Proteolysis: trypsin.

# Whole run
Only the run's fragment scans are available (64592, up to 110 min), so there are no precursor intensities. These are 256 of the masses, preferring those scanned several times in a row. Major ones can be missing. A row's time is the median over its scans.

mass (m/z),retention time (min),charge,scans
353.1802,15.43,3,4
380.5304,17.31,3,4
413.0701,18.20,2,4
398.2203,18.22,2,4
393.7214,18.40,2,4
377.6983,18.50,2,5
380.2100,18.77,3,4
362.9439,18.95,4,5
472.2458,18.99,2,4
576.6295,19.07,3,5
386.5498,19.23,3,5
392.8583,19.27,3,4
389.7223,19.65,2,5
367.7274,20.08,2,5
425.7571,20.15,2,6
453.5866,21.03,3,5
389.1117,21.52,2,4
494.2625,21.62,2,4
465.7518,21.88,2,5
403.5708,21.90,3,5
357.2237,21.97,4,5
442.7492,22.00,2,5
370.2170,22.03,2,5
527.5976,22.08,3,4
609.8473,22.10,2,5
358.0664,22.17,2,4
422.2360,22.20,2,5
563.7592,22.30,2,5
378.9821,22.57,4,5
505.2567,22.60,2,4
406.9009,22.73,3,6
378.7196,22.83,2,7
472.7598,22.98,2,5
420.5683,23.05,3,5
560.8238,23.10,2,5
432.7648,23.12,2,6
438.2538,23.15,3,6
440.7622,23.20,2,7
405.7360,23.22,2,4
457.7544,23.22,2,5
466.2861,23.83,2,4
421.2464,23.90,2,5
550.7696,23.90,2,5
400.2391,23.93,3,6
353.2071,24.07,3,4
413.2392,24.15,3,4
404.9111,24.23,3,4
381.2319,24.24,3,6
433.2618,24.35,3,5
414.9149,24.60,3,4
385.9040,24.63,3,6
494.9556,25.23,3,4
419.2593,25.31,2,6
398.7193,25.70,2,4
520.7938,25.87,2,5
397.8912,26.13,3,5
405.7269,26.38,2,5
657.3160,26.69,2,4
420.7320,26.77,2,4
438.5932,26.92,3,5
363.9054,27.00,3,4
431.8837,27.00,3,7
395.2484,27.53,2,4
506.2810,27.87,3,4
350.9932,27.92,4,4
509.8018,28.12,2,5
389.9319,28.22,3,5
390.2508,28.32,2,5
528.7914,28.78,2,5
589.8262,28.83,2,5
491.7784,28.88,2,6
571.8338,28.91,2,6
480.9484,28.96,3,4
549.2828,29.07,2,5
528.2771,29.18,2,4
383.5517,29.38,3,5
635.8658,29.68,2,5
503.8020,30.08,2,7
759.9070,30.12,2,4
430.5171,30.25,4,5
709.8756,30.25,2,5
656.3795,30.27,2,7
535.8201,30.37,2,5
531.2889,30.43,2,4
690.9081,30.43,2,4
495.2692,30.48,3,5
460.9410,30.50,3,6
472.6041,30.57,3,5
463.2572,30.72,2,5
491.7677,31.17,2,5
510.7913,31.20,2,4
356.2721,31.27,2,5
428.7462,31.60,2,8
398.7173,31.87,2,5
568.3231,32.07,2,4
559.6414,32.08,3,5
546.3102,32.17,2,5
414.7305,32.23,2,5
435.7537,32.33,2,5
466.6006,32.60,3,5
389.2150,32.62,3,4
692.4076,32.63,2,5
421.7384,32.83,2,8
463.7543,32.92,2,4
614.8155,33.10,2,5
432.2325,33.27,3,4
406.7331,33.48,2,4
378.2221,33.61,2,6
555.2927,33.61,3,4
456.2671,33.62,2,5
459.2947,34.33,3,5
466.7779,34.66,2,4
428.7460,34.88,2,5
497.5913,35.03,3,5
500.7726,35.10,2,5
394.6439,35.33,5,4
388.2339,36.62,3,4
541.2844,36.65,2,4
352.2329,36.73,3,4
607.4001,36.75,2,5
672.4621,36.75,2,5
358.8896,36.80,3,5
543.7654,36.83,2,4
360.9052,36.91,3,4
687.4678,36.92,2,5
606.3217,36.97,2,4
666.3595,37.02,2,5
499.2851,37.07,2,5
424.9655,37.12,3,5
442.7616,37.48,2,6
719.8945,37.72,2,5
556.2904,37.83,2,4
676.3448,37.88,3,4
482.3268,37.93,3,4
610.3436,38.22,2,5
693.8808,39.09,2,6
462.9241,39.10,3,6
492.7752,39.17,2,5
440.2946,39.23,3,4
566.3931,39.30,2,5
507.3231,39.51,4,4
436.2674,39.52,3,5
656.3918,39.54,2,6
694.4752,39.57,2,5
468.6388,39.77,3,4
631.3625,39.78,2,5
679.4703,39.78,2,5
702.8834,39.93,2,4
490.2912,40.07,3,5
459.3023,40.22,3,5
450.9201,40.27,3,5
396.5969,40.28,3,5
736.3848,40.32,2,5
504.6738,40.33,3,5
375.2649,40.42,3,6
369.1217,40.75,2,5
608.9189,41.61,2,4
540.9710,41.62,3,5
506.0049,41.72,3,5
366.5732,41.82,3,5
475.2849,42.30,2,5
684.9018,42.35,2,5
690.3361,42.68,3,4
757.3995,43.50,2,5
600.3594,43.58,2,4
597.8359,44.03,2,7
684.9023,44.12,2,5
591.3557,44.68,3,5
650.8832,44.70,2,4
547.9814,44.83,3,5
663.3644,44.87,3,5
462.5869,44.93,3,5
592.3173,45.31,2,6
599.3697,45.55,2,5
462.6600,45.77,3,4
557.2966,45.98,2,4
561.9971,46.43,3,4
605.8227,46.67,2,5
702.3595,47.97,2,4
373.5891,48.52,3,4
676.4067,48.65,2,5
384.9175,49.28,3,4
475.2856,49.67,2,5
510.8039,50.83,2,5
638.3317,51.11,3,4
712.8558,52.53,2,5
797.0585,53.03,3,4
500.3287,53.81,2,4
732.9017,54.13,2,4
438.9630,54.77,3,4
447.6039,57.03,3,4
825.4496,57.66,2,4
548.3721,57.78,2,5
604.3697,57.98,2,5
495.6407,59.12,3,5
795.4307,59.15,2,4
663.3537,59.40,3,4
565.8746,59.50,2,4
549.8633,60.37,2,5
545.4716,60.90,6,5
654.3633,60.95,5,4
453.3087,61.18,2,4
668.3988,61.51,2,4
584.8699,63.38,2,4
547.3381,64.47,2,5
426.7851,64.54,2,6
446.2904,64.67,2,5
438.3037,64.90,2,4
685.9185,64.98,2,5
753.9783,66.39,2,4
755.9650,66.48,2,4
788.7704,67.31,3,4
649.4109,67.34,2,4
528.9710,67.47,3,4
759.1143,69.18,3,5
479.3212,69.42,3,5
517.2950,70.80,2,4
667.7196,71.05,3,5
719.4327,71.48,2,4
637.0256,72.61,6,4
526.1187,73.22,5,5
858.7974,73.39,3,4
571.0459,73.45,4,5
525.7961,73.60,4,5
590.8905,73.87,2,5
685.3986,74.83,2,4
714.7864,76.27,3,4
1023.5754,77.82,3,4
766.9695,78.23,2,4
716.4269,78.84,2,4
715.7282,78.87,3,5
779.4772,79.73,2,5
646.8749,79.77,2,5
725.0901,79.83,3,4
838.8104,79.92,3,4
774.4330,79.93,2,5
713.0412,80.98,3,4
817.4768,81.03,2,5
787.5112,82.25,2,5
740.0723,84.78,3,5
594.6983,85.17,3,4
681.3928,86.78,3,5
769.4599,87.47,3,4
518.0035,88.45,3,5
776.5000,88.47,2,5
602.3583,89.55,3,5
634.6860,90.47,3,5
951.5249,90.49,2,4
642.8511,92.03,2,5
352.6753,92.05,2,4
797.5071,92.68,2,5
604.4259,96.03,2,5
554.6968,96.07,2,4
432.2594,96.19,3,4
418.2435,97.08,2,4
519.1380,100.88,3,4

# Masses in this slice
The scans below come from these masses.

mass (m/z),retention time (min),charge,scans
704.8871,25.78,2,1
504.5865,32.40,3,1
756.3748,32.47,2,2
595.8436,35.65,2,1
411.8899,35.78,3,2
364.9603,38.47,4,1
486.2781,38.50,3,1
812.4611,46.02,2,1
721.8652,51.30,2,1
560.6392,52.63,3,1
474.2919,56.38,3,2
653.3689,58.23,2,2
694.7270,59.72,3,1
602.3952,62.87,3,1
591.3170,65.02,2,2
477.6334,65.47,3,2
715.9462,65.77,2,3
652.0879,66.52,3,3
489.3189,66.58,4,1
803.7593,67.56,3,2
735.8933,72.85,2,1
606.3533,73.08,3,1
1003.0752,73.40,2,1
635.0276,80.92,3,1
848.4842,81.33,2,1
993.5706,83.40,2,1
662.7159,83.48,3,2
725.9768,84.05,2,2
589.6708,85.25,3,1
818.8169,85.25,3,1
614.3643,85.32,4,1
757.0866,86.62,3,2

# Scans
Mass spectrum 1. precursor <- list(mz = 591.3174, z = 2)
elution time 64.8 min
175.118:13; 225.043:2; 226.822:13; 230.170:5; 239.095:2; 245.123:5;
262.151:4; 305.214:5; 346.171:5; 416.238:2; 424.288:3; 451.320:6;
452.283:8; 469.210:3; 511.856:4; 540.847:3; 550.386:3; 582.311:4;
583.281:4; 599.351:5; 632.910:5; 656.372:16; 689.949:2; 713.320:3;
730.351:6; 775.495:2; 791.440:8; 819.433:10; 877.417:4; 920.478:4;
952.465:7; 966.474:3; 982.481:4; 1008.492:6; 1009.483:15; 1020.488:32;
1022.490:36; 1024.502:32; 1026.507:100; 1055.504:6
Ions assigned: y1 = 175.118, y2 = 262.151, y5 = 583.281, y6 = 730.351, b1 = 452.283, b2 = 599.351, b3 = 656.372, b4 = 819.433, b5 = 920.478, y2-NH3 = 245.123, y3-NH3 = 346.171, y6-NH3 = 713.320, a1 = 424.288, a4 = 791.440, parent-H2O++ = 582.311, int(FGYT) = 469.210, whole tag = 305.214
Sequence: [TMTpro]-FFGYTSR
Confidence: 99%
Other contenders: none

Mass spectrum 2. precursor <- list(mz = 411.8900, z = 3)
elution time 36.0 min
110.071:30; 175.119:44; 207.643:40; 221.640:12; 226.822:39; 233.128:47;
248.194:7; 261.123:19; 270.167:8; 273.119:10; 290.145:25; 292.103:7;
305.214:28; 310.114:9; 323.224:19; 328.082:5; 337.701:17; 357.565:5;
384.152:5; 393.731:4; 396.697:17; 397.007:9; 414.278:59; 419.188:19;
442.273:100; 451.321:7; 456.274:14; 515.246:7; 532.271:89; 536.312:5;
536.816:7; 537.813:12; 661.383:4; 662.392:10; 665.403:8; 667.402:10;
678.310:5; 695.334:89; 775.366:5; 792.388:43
Ions assigned: y1 = 175.119, y2 = 290.145, y3 = 419.188, y4 = 532.271, y5 = 695.334, y6 = 792.388, y6++ = 396.697, b1 = 442.273, b1++ = 221.640, b2++ = 270.167, y2-NH3 = 273.119, y4-NH3 = 515.246, y5-NH3 = 678.310, y6-NH3 = 775.366, a1 = 414.278, int(PY-CO) = 233.128, int(PY) = 261.123, H immonium = 110.071, whole tag = 305.214
Sequence: [TMTpro]-HPYLEDR
Confidence: 99%
Other contenders: none

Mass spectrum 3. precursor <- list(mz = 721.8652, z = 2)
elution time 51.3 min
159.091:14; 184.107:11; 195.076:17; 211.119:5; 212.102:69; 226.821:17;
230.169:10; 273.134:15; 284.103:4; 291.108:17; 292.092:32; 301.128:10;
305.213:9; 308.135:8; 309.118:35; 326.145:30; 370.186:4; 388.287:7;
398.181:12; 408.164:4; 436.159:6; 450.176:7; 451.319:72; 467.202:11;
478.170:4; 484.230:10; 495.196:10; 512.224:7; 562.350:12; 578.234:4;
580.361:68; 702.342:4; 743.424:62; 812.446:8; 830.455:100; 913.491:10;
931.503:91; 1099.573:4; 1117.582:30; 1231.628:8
Ions assigned: y1 = 451.319, y2 = 580.361, y3 = 743.424, y4 = 830.455, y5 = 931.503, y6 = 1117.582, y7 = 1231.628, b2 = 212.102, b3 = 326.145, b4 = 512.224, y2-H2O = 562.350, y4-H2O = 812.446, y5-H2O = 913.491, y6-H2O = 1099.573, b2-NH3 = 195.076, b3-H2O = 308.135, b3-NH3 = 309.118, b4-NH3 = 495.196, a2 = 184.107, a4 = 484.230, int(NW-CO) = 273.134, int(NW) = 301.128, int(PNW) = 398.181, W immonium = 159.091, whole tag = 305.213
Sequence: NPNWTSYEK[TMTpro]
Confidence: 99%
Other contenders: none

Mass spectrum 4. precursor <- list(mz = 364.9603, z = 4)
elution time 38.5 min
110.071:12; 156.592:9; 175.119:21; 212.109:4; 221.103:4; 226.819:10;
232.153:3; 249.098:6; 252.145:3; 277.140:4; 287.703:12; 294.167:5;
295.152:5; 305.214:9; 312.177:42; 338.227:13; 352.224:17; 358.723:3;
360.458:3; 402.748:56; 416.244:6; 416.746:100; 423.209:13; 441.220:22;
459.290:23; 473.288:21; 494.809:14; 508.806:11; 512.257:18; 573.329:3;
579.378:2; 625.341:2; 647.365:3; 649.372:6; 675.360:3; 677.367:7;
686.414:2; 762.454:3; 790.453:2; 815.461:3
Ions assigned: y1 = 175.119, y2 = 312.177, y2++ = 156.592, y3 = 441.220, y4 = 512.257, y5 = 625.341, b2++ = 287.703, b3++ = 352.224, b4++ = 416.746, b5++ = 473.288, b6++ = 508.806, b7++ = 573.329, y2-H2O = 294.167, y3-H2O = 423.209, y3-H2O++ = 212.109, b3-NH3 = 686.414, b4-NH3 = 815.461, parent-H2O++++ = 360.458, H immonium = 110.071, whole tag = 305.214
Sequence: [TMTpro]-LREELAEHR
Confidence: 99%
Other contenders: none

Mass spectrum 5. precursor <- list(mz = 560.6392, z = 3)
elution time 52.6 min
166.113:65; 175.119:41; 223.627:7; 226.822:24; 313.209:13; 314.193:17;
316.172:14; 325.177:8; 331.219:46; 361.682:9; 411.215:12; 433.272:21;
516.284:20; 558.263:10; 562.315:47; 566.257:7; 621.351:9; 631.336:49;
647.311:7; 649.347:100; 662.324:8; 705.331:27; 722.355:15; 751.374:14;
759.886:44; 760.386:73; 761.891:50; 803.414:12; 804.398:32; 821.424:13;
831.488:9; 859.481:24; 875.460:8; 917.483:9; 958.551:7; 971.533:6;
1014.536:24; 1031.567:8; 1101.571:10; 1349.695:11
Ions assigned: y1 = 175.119, y2 = 331.219, y2++ = 166.113, y3++ = 223.627, y5 = 722.355, y5++ = 361.682, y6 = 821.424, y6++ = 411.215, y8 = 1031.567, y8++ = 516.284, b2 = 433.272, b3 = 562.315, b4 = 649.347, b6 = 859.481, b7 = 958.551, b10 = 1349.695, y2-H2O = 313.209, y2-NH3 = 314.193, y4-NH3 = 558.263, y5-NH3 = 705.331, y6-H2O = 803.414, y6-NH3 = 804.398, y7-NH3 = 917.483, y8-NH3 = 1014.536, y9-NH3 = 1101.571, b4-H2O = 631.336, a4 = 621.351, a6 = 831.488
Sequence: [TMTpro]-GAESPIVFEDRR
Confidence: 99%
Other contenders: none

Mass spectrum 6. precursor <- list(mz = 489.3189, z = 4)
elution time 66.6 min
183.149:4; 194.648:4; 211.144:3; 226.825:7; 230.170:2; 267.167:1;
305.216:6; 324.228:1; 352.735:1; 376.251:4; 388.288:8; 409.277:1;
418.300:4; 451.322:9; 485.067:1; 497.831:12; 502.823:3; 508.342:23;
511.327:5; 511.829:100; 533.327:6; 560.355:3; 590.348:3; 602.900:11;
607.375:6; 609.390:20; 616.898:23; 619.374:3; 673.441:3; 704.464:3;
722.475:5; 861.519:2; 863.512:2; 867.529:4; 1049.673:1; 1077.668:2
Ions assigned: y1 = 451.322, y2 = 508.342, y3 = 609.390, y4 = 722.475, b1 = 418.300, b2 = 533.327, b3 = 590.348, b4++ = 511.829, b5++ = 560.355, b6++ = 616.898, b7++ = 673.441, y4-H2O = 704.464, y4-H2O++ = 352.735, y5-H2O++ = 409.277, b4-H2O++ = 502.823, parent-NH3++++ = 485.067, int(PL-CO) = 183.149, int(PL) = 211.144, int(PLL) = 324.228, whole tag = 305.216
Sequence: [TMTpro]-LDGK[TMTpro]PLLTGK[TMTpro]
Confidence: 99%
Other contenders: none

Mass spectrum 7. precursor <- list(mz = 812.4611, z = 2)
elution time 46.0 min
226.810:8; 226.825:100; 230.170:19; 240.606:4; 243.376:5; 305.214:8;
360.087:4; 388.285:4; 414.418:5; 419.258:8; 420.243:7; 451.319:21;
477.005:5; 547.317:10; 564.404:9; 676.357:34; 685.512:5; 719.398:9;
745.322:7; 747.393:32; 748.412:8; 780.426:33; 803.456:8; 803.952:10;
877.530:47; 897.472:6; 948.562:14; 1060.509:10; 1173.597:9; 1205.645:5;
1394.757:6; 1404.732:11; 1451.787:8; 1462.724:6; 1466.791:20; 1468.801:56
Ions assigned: y1 = 451.319, y2 = 564.404, y5 = 877.530, y6 = 948.562, b1 = 419.258, b2 = 547.317, b3 = 676.357, b4 = 747.393, b7 = 1060.509, b8 = 1173.597, a4 = 719.398, parent-H2O++ = 803.456, parent-NH3++ = 803.952, whole tag = 305.214
Sequence: [TMTpro]-NQEAPSELK[TMTpro]
Confidence: 99%
Other contenders: none

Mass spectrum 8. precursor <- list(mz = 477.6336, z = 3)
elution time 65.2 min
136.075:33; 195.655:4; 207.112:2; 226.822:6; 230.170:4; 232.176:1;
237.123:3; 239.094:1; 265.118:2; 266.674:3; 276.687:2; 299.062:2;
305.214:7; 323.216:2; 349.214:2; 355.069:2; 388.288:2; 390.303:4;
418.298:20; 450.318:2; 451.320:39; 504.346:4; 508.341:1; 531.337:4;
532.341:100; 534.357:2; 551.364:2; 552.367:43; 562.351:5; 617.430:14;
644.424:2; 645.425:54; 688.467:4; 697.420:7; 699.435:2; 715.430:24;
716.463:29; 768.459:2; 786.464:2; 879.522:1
Ions assigned: y1 = 451.320, y2 = 552.367, y2++ = 276.687, y3 = 715.430, y4 = 786.464, b1 = 418.298, b2 = 532.341, b3 = 645.425, b4 = 716.463, b5 = 879.522, y2-H2O = 534.357, y3-H2O = 697.420, y3-H2O++ = 349.214, y4-H2O = 768.459, b4-NH3 = 699.435, a1 = 390.303, a2 = 504.346, a3 = 617.430, a4 = 688.467, int(YT-CO) = 237.123, int(YT) = 265.118, Y immonium = 136.075, whole tag = 305.214
Sequence: [TMTpro]-INLAYTK[TMTpro]
Confidence: 99%
Other contenders: none

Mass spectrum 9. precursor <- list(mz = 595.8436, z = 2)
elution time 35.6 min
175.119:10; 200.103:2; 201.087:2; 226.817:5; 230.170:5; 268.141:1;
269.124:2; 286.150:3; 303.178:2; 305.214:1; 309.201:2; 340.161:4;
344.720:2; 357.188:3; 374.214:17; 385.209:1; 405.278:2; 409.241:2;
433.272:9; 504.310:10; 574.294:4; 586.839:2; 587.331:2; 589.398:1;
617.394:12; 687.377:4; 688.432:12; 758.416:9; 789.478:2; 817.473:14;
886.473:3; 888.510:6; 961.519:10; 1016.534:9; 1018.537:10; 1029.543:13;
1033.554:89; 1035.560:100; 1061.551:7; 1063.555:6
Ions assigned: y1 = 175.119, y2 = 303.178, y3 = 374.214, y5 = 574.294, y6 = 687.377, y7 = 758.416, b1 = 433.272, b2 = 504.310, b3 = 617.394, b4 = 688.432, b5 = 817.473, b6 = 888.510, y2-NH3 = 286.150, y3-NH3 = 357.188, a1 = 405.278, a3 = 589.398, a5 = 789.478, parent-H2O++ = 586.839, parent-NH3++ = 587.331, int(ALAE) = 385.209, whole tag = 305.214
Sequence: [TMTpro]-QALAEAQR
Confidence: 99%
Other contenders: none

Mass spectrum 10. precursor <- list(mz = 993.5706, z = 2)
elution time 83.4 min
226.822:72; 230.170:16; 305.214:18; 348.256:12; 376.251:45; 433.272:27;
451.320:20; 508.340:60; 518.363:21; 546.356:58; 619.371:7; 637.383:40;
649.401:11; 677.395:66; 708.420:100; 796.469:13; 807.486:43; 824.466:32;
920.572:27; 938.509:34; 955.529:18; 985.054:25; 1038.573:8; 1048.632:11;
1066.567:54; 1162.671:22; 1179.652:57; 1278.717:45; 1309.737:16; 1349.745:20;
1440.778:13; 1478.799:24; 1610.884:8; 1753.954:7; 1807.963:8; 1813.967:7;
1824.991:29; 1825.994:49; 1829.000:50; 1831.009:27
Ions assigned: y1 = 451.320, y2 = 508.340, y3 = 637.383, y4 = 708.420, y5 = 807.486, y6 = 920.572, y7 = 1048.632, y8 = 1162.671, y9 = 1309.737, y10 = 1440.778, y12 = 1610.884, b1 = 376.251, b2 = 433.272, b3 = 546.356, b4 = 677.395, b5 = 824.466, b6 = 938.509, b7 = 1066.567, b8 = 1179.652, b9 = 1278.717, b10 = 1349.745, b11 = 1478.799, y3-H2O = 619.371, a1 = 348.256, a3 = 518.363, a4 = 649.401, a5 = 796.469, a7 = 1038.573, parent-NH3++ = 985.054, whole tag = 305.214
Sequence: [TMTpro]-AGLMFNQLVAEGK[TMTpro]
Confidence: 99%
Other contenders: none

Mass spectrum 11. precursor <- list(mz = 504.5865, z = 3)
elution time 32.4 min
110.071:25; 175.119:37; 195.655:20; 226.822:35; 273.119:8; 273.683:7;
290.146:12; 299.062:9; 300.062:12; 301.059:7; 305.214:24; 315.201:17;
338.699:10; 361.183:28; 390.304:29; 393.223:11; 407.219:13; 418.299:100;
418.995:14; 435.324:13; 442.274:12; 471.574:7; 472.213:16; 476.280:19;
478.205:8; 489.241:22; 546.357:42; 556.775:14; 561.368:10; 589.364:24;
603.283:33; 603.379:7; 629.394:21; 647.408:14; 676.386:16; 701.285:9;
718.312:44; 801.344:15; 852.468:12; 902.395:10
Ions assigned: y1 = 175.119, y2 = 290.146, y3 = 361.183, y4 = 489.241, y5 = 603.283, y6 = 718.312, b1 = 418.299, b2 = 546.357, b3 = 647.408, y2-NH3 = 273.119, y4-NH3 = 472.213, y6-NH3 = 701.285, y7-CH4SO = 801.344, y8-CH4SO = 902.395, b3-H2O = 629.394, a1 = 390.304, whole tag = 305.214
Sequence: [TMTpro]-IQTM[Oxidation]DNQADR
Confidence: 99%
Other contenders: none

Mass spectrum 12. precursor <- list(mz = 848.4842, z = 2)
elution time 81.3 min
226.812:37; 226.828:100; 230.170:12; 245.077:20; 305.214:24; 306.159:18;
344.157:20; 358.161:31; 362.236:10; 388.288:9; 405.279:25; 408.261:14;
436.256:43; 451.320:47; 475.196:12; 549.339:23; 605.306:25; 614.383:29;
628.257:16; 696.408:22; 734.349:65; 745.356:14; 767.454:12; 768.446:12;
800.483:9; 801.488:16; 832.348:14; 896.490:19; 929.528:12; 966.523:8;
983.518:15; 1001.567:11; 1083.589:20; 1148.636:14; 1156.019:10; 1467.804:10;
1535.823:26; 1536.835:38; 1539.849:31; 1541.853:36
Ions assigned: y1 = 451.320, y2 = 614.383, y4 = 800.483, y5 = 929.528, b1 = 436.256, b2 = 549.339, b3 = 696.408, b5 = 896.490, b6 = 983.518, a1 = 408.261, whole tag = 305.214
Sequence: [TMTpro]-MLFAESVYK[TMTpro]
Confidence: 99%
Other contenders: none

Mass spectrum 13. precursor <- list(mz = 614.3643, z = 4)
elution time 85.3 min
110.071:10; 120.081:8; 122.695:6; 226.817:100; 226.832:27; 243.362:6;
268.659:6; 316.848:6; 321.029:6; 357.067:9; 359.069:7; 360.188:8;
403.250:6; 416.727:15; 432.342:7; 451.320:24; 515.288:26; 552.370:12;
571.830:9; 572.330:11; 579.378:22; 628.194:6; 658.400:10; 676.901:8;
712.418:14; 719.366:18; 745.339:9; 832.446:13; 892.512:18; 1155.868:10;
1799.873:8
Ions assigned: y1 = 451.320, y3 = 579.378, b5 = 892.512, b6++ = 515.288, b7++ = 571.830, b9++ = 676.901, b10++ = 712.418, H immonium = 110.071, b7++ iso1 = 572.330
Sequence: [TMTpro]-VPDYIHLPLALNPQGAK[TMTpro]
Confidence: 90%
Other contenders: none

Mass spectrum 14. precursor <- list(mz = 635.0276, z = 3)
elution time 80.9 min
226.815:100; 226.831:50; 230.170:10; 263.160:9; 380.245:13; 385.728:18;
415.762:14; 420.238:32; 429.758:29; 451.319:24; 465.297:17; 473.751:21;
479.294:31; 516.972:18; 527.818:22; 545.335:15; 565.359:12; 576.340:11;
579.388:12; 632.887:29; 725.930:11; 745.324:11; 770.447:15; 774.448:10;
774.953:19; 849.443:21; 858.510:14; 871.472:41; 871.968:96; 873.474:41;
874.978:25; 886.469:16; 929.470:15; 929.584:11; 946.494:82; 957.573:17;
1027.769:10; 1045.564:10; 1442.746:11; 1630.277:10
Ions assigned: y6 = 849.443, y7 = 946.494, y7++ = 473.751, y8 = 1045.564, y12 = 1442.746, b5 = 858.510, b5++ = 429.758, b6 = 957.573, b6++ = 479.294, b7++ = 527.818, b8++ = 576.340, b9++ = 632.887, b10++ = 725.930, y7-NH3 = 929.470, b2-NH3 = 545.335, b4-NH3 = 770.447, b4-NH3++ = 385.728, a6 = 929.584
Sequence: [TMTpro]-RTPQAVPPIWFMR
Confidence: 99%
Other contenders: none

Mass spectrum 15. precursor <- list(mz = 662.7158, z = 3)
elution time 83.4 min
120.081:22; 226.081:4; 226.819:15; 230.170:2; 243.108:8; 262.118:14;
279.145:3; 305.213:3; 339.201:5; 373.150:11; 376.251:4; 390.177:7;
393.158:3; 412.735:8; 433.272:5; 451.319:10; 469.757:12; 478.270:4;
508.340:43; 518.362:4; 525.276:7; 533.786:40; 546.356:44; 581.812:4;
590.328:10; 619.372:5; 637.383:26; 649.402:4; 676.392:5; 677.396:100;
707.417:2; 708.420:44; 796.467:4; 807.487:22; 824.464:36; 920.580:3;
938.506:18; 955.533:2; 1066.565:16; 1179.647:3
Same neutral mass as scan 10, in a different charge state and at about the same time. Recurring here: that scan's b7, b8, y1, y2, y3, y4, y5 and y6.
Ions assigned: y1 = 451.319, y2 = 508.340, y3 = 637.383, y4 = 708.420, y5 = 807.487, y6 = 920.580, b1 = 376.251, b2 = 433.272, b3 = 546.356, b4 = 677.396, b5 = 824.464, b6 = 938.506, b7 = 1066.565, b8 = 1179.647, y3-H2O = 619.372, a3 = 518.362, a4 = 649.402, a5 = 796.467, int(NQ) = 243.108, int(FN) = 262.118, int(FNQ) = 390.177, int(MFN) = 393.158, F immonium = 120.081, whole tag = 305.213
Sequence: [TMTpro]-AGLMFNQLVAEGK[TMTpro]
Confidence: 99%
Other contenders: none

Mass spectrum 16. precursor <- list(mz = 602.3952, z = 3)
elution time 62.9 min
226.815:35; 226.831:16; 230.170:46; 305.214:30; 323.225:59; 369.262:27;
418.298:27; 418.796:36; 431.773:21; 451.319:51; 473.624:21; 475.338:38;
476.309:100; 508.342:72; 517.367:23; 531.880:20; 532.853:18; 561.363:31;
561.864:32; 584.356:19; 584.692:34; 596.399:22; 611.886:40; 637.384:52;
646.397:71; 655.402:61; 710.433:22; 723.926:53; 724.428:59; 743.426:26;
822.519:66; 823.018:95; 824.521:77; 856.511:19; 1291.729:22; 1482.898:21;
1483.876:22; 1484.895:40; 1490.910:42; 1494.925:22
Ions assigned: y1 = 451.319, y3 = 743.426, y4 = 856.511, b1++ = 369.262, b2++ = 418.796, b3++ = 475.338, b4++ = 531.880, b5++ = 596.399, whole tag = 305.214
Sequence: [TMTpro]-K[TMTpro]VIIEYK[TMTpro]
Confidence: 99%
Other contenders: none

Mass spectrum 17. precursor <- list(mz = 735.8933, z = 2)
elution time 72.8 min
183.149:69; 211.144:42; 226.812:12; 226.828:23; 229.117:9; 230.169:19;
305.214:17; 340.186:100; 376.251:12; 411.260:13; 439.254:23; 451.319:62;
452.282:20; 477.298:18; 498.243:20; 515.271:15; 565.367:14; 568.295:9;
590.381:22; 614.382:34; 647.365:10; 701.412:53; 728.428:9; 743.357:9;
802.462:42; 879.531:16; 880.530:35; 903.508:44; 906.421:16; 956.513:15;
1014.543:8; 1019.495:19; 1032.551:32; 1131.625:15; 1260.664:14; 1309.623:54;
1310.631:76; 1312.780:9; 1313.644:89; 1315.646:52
Ions assigned: y4 = 515.271, y7 = 743.357, y8 = 906.421, y9 = 1019.495, b1 = 452.282, b2 = 565.367, b3 = 728.428, b6 = 956.513, y4-NH3 = 498.243, whole tag = 305.214
Sequence: [TMTpro]-FLYGGNPGWR
Confidence: 90%
Other contenders: none

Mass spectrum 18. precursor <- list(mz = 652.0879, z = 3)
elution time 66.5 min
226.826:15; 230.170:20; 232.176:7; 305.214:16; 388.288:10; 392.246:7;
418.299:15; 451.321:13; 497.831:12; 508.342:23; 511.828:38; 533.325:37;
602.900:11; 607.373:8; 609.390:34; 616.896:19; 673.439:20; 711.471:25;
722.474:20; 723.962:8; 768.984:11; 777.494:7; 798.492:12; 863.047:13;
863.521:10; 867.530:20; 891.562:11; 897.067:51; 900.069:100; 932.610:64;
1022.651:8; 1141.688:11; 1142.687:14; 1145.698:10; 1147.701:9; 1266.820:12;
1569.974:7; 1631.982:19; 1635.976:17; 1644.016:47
Same neutral mass as scan 6, in a different charge state and at about the same time. Recurring here: that scan's b2, b4++, b6++, b7++, y1, y2, y3 and y4.
Ions assigned: y1 = 451.321, y2 = 508.342, y3 = 609.390, y4 = 722.474, y6 = 932.610, y8++ = 711.471, y9++ = 768.984, b1 = 418.299, b2 = 533.325, b4 = 1022.651, b4++ = 511.828, b6++ = 616.896, b7++ = 673.439, b8++ = 723.962, whole tag = 305.214
Sequence: [TMTpro]-LDGK[TMTpro]PLLTGK[TMTpro]
Confidence: 99%
Other contenders: none

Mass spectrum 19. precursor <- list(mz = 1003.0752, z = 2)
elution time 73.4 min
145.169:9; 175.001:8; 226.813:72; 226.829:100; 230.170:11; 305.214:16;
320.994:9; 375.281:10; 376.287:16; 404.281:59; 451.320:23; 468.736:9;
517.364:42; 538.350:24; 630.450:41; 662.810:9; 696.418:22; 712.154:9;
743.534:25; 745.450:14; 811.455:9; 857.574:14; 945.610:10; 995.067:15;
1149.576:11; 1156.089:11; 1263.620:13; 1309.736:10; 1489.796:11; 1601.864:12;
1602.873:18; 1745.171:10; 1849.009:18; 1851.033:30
Ions assigned: y1 = 451.320, y2 = 538.350, y4 = 696.418, y5 = 811.455, y12 = 1601.864, b1 = 404.281, b2 = 517.364, b3 = 630.450, b4 = 743.534, b5 = 857.574, b9 = 1309.736, a1 = 376.287, whole tag = 305.214, y12 iso1 = 1602.873
Sequence: [TMTpro]-VILLNSSYDSASK[TMTpro]
Confidence: 99%
Other contenders: none

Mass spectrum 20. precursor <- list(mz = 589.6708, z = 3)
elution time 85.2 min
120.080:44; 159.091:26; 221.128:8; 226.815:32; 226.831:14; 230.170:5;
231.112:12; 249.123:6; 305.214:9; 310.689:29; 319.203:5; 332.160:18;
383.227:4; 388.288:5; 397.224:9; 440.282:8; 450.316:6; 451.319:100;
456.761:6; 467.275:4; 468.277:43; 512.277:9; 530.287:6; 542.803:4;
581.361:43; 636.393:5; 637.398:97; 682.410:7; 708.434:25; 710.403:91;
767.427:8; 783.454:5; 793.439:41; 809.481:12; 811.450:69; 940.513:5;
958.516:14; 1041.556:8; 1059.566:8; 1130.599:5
Ions assigned: y1 = 451.319, y2 = 637.398, y2++ = 319.203, y3 = 708.434, y4 = 809.481, b1 = 468.277, b2 = 581.361, b3 = 710.403, b4 = 811.450, b5 = 958.516, b6 = 1059.566, b7 = 1130.599, y2-NH3++ = 310.689, b4-H2O = 793.439, b5-H2O = 940.513, b6-H2O = 1041.556, a1 = 440.282, a3 = 682.410, a4 = 783.454, int(TF-CO) = 221.128, int(TF-H2O) = 231.112, int(TF) = 249.123, F immonium = 120.080, W immonium = 159.091, whole tag = 305.214
Sequence: [TMTpro]-YLETFTAWK[TMTpro]
Confidence: 99%
Other contenders: none

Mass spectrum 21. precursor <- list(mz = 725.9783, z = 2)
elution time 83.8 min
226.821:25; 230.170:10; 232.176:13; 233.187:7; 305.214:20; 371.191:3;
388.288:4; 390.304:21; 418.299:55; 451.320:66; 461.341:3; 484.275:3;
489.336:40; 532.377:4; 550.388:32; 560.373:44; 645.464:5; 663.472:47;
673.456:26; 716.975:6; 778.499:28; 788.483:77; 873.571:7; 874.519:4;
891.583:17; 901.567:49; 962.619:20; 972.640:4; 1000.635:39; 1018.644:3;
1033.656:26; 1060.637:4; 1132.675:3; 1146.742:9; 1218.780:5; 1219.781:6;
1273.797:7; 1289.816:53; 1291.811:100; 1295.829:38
Ions assigned: y1 = 451.320, y2 = 550.388, y3 = 663.472, y4 = 778.499, y5 = 891.583, y6 = 962.619, y7 = 1033.656, b1 = 418.299, b2 = 489.336, b3 = 560.373, b4 = 673.456, b5 = 788.483, b6 = 901.567, b7 = 1000.635, y3-H2O = 645.464, y5-H2O = 873.571, a1 = 390.304, a2 = 461.341, a3 = 532.377, a7 = 972.640, parent-H2O++ = 716.975, int(AALD) = 371.191, whole tag = 305.214
Sequence: [TMTpro]-LAALDLVK[TMTpro]
Confidence: 99%
Other contenders: none

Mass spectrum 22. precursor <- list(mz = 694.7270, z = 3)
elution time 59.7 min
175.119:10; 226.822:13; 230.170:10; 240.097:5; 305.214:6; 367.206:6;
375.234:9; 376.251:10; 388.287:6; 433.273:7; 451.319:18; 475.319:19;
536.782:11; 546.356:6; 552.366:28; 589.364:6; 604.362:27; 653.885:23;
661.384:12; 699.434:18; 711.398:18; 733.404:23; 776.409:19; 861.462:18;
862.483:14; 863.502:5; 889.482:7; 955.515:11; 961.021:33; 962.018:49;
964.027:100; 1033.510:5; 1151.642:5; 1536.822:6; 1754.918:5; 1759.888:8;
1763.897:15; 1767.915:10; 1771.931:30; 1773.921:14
Ions assigned: y1 = 175.119, y3 = 375.234, y7++ = 589.364, y8++ = 653.885, y9++ = 711.398, y10 = 1536.822, b2 = 433.273, b3 = 546.356, b4 = 661.384, b5 = 776.409, b7 = 1033.510, b11-NH3++ = 889.482, whole tag = 305.214
Sequence: [TMTpro]-GALDDEQLK[TMTpro]ESIR
Confidence: 98%
Other contenders: none
Probably mixed in: [TMTpro]-AVEEQQTEYFTK[TMTpro] (3+, m/z 694.37): y1 = 451.319, b2 = 475.319, y2 = 552.366, b3 = 604.362, y3 = 699.434, b4 = 733.404, b5 = 861.462

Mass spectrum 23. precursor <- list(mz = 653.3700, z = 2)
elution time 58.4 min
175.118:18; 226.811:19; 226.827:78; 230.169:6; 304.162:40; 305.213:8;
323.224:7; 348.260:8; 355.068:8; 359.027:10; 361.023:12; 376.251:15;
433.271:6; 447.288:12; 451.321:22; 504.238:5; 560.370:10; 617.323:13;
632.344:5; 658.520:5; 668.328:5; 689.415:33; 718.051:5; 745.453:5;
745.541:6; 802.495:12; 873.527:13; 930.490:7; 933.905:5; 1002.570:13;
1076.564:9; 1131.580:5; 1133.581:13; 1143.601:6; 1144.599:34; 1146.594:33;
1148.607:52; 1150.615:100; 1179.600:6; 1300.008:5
Ions assigned: y1 = 175.118, y2 = 304.162, y4 = 504.238, y5 = 617.323, y8 = 930.490, b1 = 376.251, b2 = 447.288, b3 = 560.370, b4 = 689.415, b5 = 802.495, b6 = 873.527, b7 = 1002.570, a1 = 348.260, whole tag = 305.213
Sequence: [TMTpro]-AALELAEQ[Deamidated]R
Confidence: 99%
Other contenders: none

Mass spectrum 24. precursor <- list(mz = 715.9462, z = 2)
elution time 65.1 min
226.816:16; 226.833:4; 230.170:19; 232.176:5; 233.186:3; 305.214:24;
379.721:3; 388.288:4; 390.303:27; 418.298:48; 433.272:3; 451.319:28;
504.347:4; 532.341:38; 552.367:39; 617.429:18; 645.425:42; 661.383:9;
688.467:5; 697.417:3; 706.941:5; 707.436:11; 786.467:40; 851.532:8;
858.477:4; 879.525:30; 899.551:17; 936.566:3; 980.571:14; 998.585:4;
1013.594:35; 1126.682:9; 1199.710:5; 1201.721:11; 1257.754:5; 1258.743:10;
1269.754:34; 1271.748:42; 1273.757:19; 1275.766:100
The same neutral mass as scan 8, in a different charge state and at about the same time. Shared peaks include scan 8's b1, b2, b3, b5, y1, y2 and y4.
Ions assigned: y1 = 451.319, y2 = 552.367, y4 = 786.467, y5 = 899.551, y6 = 1013.594, b1 = 418.298, b2 = 532.341, b3 = 645.425, b5 = 879.525, b6 = 980.571, y3-H2O = 697.417, a1 = 390.303, a2 = 504.347, a3 = 617.429, a5 = 851.532, parent-H2O++ = 706.941, parent-NH3++ = 707.436, whole tag = 305.214
Sequence: [TMTpro]-INLAYTK[TMTpro]
Confidence: 98%
Other contenders: none

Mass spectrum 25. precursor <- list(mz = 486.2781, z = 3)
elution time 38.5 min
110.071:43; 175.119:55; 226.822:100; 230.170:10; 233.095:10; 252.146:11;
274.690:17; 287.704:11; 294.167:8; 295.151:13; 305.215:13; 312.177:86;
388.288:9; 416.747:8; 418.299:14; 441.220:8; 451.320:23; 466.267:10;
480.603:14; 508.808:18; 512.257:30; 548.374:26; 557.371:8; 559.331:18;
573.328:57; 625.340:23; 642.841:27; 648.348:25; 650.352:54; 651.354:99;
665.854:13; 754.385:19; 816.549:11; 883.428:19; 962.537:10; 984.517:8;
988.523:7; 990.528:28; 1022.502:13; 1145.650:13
The same neutral mass as scan 4, at another charge and at about the same time. Shared peaks include scan 4's b4++, b6++, b7++, y1, y2, y3, y4 and y5.
Ions assigned: y1 = 175.119, y2 = 312.177, y3 = 441.220, y4 = 512.257, y5 = 625.340, y6 = 754.385, y7 = 883.428, b1 = 418.299, b2++ = 287.704, b4++ = 416.747, b6++ = 508.808, b7 = 1145.650, b7++ = 573.328, y2-H2O = 294.167, y2-NH3 = 295.151, y8-NH3 = 1022.502, b2-NH3 = 557.371, parent-NH3+++ = 480.603, H immonium = 110.071, whole tag = 305.215
Sequence: [TMTpro]-LREELAEHR
Confidence: 99%
Other contenders: none

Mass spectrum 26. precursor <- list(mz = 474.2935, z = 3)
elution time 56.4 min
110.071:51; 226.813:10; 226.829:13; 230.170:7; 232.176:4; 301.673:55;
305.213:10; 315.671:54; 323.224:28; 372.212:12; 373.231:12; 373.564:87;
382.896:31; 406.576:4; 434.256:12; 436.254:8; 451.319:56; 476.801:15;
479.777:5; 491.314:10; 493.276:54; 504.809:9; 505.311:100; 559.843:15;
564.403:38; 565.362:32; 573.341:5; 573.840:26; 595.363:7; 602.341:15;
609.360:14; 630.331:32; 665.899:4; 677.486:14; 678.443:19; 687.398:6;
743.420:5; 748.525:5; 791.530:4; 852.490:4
Ions assigned: y1 = 451.319, y2 = 565.362, y3 = 678.443, y4 = 791.530, b1 = 436.254, b2 = 493.276, b3 = 630.331, b3++ = 315.671, b4 = 743.420, b4++ = 372.212, a3 = 602.341, H immonium = 110.071, whole tag = 305.213
Sequence: [TMTpro]-MGHLLNK[TMTpro]
Confidence: 90%
Other contenders: none

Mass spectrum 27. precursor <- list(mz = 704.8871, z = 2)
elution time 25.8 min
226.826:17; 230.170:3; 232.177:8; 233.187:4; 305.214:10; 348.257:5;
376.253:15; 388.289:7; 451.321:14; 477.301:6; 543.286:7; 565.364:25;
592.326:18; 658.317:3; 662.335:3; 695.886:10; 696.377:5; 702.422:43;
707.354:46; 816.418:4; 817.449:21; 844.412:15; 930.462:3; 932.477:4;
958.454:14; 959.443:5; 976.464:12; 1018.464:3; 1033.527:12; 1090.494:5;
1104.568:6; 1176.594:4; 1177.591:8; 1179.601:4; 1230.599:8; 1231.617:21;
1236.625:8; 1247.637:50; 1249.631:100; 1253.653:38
Ions assigned: y1 = 451.321, y2 = 565.364, y3 = 702.422, y4 = 817.449, y5 = 932.477, y6 = 1033.527, b1 = 376.253, b2 = 477.301, b3 = 592.326, b4 = 707.354, b5 = 844.412, b6 = 958.454, a1 = 348.257, a5 = 816.418, a6 = 930.462, parent-H2O++ = 695.886, parent-NH3++ = 696.377, whole tag = 305.214
Sequence: [TMTpro]-ATDDHNK[TMTpro]
Confidence: 99%
Other contenders: none

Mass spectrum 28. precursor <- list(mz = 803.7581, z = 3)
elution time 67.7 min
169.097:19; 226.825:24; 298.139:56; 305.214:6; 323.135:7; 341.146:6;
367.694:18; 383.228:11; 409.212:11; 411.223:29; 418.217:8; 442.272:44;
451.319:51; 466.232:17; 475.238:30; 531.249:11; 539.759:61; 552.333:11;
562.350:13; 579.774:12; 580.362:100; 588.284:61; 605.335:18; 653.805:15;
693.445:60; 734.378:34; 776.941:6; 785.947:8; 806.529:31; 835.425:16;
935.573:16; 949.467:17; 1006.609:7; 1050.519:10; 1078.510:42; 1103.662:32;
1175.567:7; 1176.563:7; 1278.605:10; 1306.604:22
Ions assigned: y1 = 451.319, y2 = 580.362, y3 = 693.445, y4 = 806.529, y5 = 935.573, y6 = 1006.609, y7 = 1103.662, y7++ = 552.333, b1 = 442.272, b2 = 605.335, b3 = 734.378, b3++ = 367.694, b4 = 835.425, b4++ = 418.217, b5 = 949.467, b5++ = 475.238, b6 = 1078.510, b6++ = 539.759, b7 = 1175.567, b7++ = 588.284, b8 = 1306.604, b8++ = 653.805, y2-H2O = 562.350, b4-H2O++ = 409.212, b5-H2O++ = 466.232, b6-NH3++ = 531.249, b7-NH3++ = 579.774, a6 = 1050.519, a8 = 1278.605, int(PA) = 169.097, int(PAE) = 298.139, int(NEP-H2O) = 323.135, int(NEP) = 341.146, int(PAEL) = 411.223, whole tag = 305.214, b7 iso1 = 1176.563
Sequence: [TMTpro]-HYETNEPMPAELIEK[TMTpro]
Confidence: 99%
Other contenders: none

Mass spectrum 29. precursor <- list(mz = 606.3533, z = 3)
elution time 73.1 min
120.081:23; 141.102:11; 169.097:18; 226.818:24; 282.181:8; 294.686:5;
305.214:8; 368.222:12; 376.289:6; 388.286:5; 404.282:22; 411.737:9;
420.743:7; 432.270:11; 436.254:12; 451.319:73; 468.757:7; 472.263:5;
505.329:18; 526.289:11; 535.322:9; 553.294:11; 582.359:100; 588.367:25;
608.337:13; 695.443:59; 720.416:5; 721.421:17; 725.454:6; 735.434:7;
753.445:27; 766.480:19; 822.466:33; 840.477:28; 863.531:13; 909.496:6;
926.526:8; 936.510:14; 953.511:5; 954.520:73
Ions assigned: y1 = 451.319, y2 = 582.359, y3 = 695.443, y4 = 766.480, y5 = 863.531, y5++ = 432.270, b1 = 404.282, b2 = 505.329, b4 = 753.445, b5 = 840.477, b6 = 954.520, b3-H2O = 588.367, b4-H2O = 735.434, b5-H2O = 822.466, b6-H2O = 936.510, a1 = 376.289, a4 = 725.454, a6 = 926.526, int(PA-CO) = 141.102, int(PA) = 169.097, int(PAL) = 282.181, F immonium = 120.081, whole tag = 305.214
Sequence: [TMTpro]-VTTFSNPALMK[TMTpro]
Confidence: 99%
Other contenders: none

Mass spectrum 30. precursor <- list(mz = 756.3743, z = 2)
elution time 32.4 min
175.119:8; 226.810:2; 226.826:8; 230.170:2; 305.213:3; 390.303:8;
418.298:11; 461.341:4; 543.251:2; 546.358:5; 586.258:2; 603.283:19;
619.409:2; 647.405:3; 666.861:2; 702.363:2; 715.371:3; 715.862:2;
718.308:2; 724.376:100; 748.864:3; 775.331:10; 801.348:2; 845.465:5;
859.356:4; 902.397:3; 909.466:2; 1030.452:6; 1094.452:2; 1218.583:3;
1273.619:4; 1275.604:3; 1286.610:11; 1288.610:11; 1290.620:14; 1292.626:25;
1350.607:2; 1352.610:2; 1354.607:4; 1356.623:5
Same neutral mass as scan 11, at another charge and at about the same time. The peaks in common include scan 11's b1, b2, b3, y1, y5 and y6.
Ions assigned: y1 = 175.119, y5 = 603.283, y6 = 718.308, y9 = 1094.452, b1 = 418.298, b2 = 546.358, b3 = 647.405, b5 = 909.466, y5-NH3 = 586.258, y7-CH4SO = 801.348, y8-CH4SO = 902.397, y9-CH4SO = 1030.452, b5-CH4SO = 845.465, a1 = 390.303, a3 = 619.409, parent-CH4SO++ = 724.376, whole tag = 305.213
Sequence: [TMTpro]-IQTM[Oxidation]DNQADR
Confidence: 99%
Other contenders: none

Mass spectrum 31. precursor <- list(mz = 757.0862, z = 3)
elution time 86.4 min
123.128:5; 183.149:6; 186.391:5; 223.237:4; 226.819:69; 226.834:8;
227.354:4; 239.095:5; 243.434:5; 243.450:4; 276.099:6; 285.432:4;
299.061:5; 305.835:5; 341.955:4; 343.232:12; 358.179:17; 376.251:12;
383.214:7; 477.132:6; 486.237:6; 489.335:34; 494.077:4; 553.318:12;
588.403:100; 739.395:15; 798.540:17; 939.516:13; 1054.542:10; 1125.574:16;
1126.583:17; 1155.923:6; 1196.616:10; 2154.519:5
Ions assigned: y3 = 383.214, y5 = 553.318, y6 = 739.395, y8 = 939.516, y9 = 1054.542, y10 = 1125.574, y11 = 1196.616, b1 = 376.251, b2 = 489.335, b3 = 588.403, b5 = 798.540, int(M[Oxidation]Q) = 276.099, int(PLM[Oxidation]) = 358.179, int(PLM[Oxidation]Q) = 486.237, y10 iso1 = 1126.583
Sequence: [TMTpro]-AIVPLM[Oxidation]QAADSIWGIHAR
Confidence: 99%
Other contenders: none

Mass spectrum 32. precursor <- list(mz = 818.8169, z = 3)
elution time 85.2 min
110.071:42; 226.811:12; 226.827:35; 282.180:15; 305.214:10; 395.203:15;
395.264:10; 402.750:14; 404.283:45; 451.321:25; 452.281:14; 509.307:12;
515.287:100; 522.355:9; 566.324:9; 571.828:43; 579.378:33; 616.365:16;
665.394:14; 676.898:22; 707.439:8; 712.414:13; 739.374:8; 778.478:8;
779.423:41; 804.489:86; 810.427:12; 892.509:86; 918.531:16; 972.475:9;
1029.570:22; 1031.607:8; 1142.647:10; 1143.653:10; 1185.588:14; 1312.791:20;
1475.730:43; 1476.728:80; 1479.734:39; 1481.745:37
The same neutral mass as scan 13, at another charge and at about the same time. The peaks in common include scan 13's b5, b6++, b7++, b9++, b10++, y1 and y3.
Ions assigned: y1 = 451.321, y2 = 522.355, y3 = 579.378, y4 = 707.439, y5 = 804.489, y5++ = 402.750, y6 = 918.531, y7 = 1031.607, y10 = 1312.791, b1 = 404.283, b3 = 616.365, b4 = 779.423, b5 = 892.509, b6 = 1029.570, b6++ = 515.287, b7 = 1142.647, b7++ = 571.828, b9++ = 676.898, b10++ = 712.414, int(PLA) = 282.180, int(LPLA) = 395.264, int(PLALN) = 509.307, int(PDYIHL) = 739.374, H immonium = 110.071, whole tag = 305.214, b7 iso1 = 1143.653
Sequence: [TMTpro]-VPDYIHLPLALNPQGAK[TMTpro]
Confidence: 99%
Other contenders: none

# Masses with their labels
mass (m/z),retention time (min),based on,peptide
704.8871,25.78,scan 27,[TMTpro]-ATDDHNK[TMTpro]
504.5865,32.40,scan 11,[TMTpro]-IQTM[Oxidation]DNQADR
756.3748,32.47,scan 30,[TMTpro]-IQTM[Oxidation]DNQADR
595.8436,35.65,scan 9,[TMTpro]-QALAEAQR
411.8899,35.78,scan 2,[TMTpro]-HPYLEDR
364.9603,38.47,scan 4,[TMTpro]-LREELAEHR
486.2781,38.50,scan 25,[TMTpro]-LREELAEHR
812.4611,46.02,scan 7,[TMTpro]-NQEAPSELK[TMTpro]
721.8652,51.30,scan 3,NPNWTSYEK[TMTpro]
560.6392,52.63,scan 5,[TMTpro]-GAESPIVFEDRR
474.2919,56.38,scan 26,[TMTpro]-MGHLLNK[TMTpro]
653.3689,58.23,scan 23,[TMTpro]-AALELAEQ[Deamidated]R
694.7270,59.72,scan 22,[TMTpro]-GALDDEQLK[TMTpro]ESIR
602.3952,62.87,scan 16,[TMTpro]-K[TMTpro]VIIEYK[TMTpro]
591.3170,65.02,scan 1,[TMTpro]-FFGYTSR
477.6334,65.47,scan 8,[TMTpro]-INLAYTK[TMTpro]
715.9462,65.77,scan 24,[TMTpro]-INLAYTK[TMTpro]
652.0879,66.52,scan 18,[TMTpro]-LDGK[TMTpro]PLLTGK[TMTpro]
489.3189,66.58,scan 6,[TMTpro]-LDGK[TMTpro]PLLTGK[TMTpro]
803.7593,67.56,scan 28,[TMTpro]-HYETNEPMPAELIEK[TMTpro]
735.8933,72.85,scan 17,[TMTpro]-FLYGGNPGWR
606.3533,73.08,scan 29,[TMTpro]-VTTFSNPALMK[TMTpro]
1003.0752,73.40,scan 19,[TMTpro]-VILLNSSYDSASK[TMTpro]
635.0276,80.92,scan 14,[TMTpro]-RTPQAVPPIWFMR
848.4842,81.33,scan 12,[TMTpro]-MLFAESVYK[TMTpro]
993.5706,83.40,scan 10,[TMTpro]-AGLMFNQLVAEGK[TMTpro]
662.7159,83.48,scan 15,[TMTpro]-AGLMFNQLVAEGK[TMTpro]
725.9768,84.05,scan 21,[TMTpro]-LAALDLVK[TMTpro]
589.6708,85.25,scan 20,[TMTpro]-YLETFTAWK[TMTpro]
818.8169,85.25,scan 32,[TMTpro]-VPDYIHLPLALNPQGAK[TMTpro]
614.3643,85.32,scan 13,[TMTpro]-VPDYIHLPLALNPQGAK[TMTpro]
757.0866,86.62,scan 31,[TMTpro]-AIVPLM[Oxidation]QAADSIWGIHAR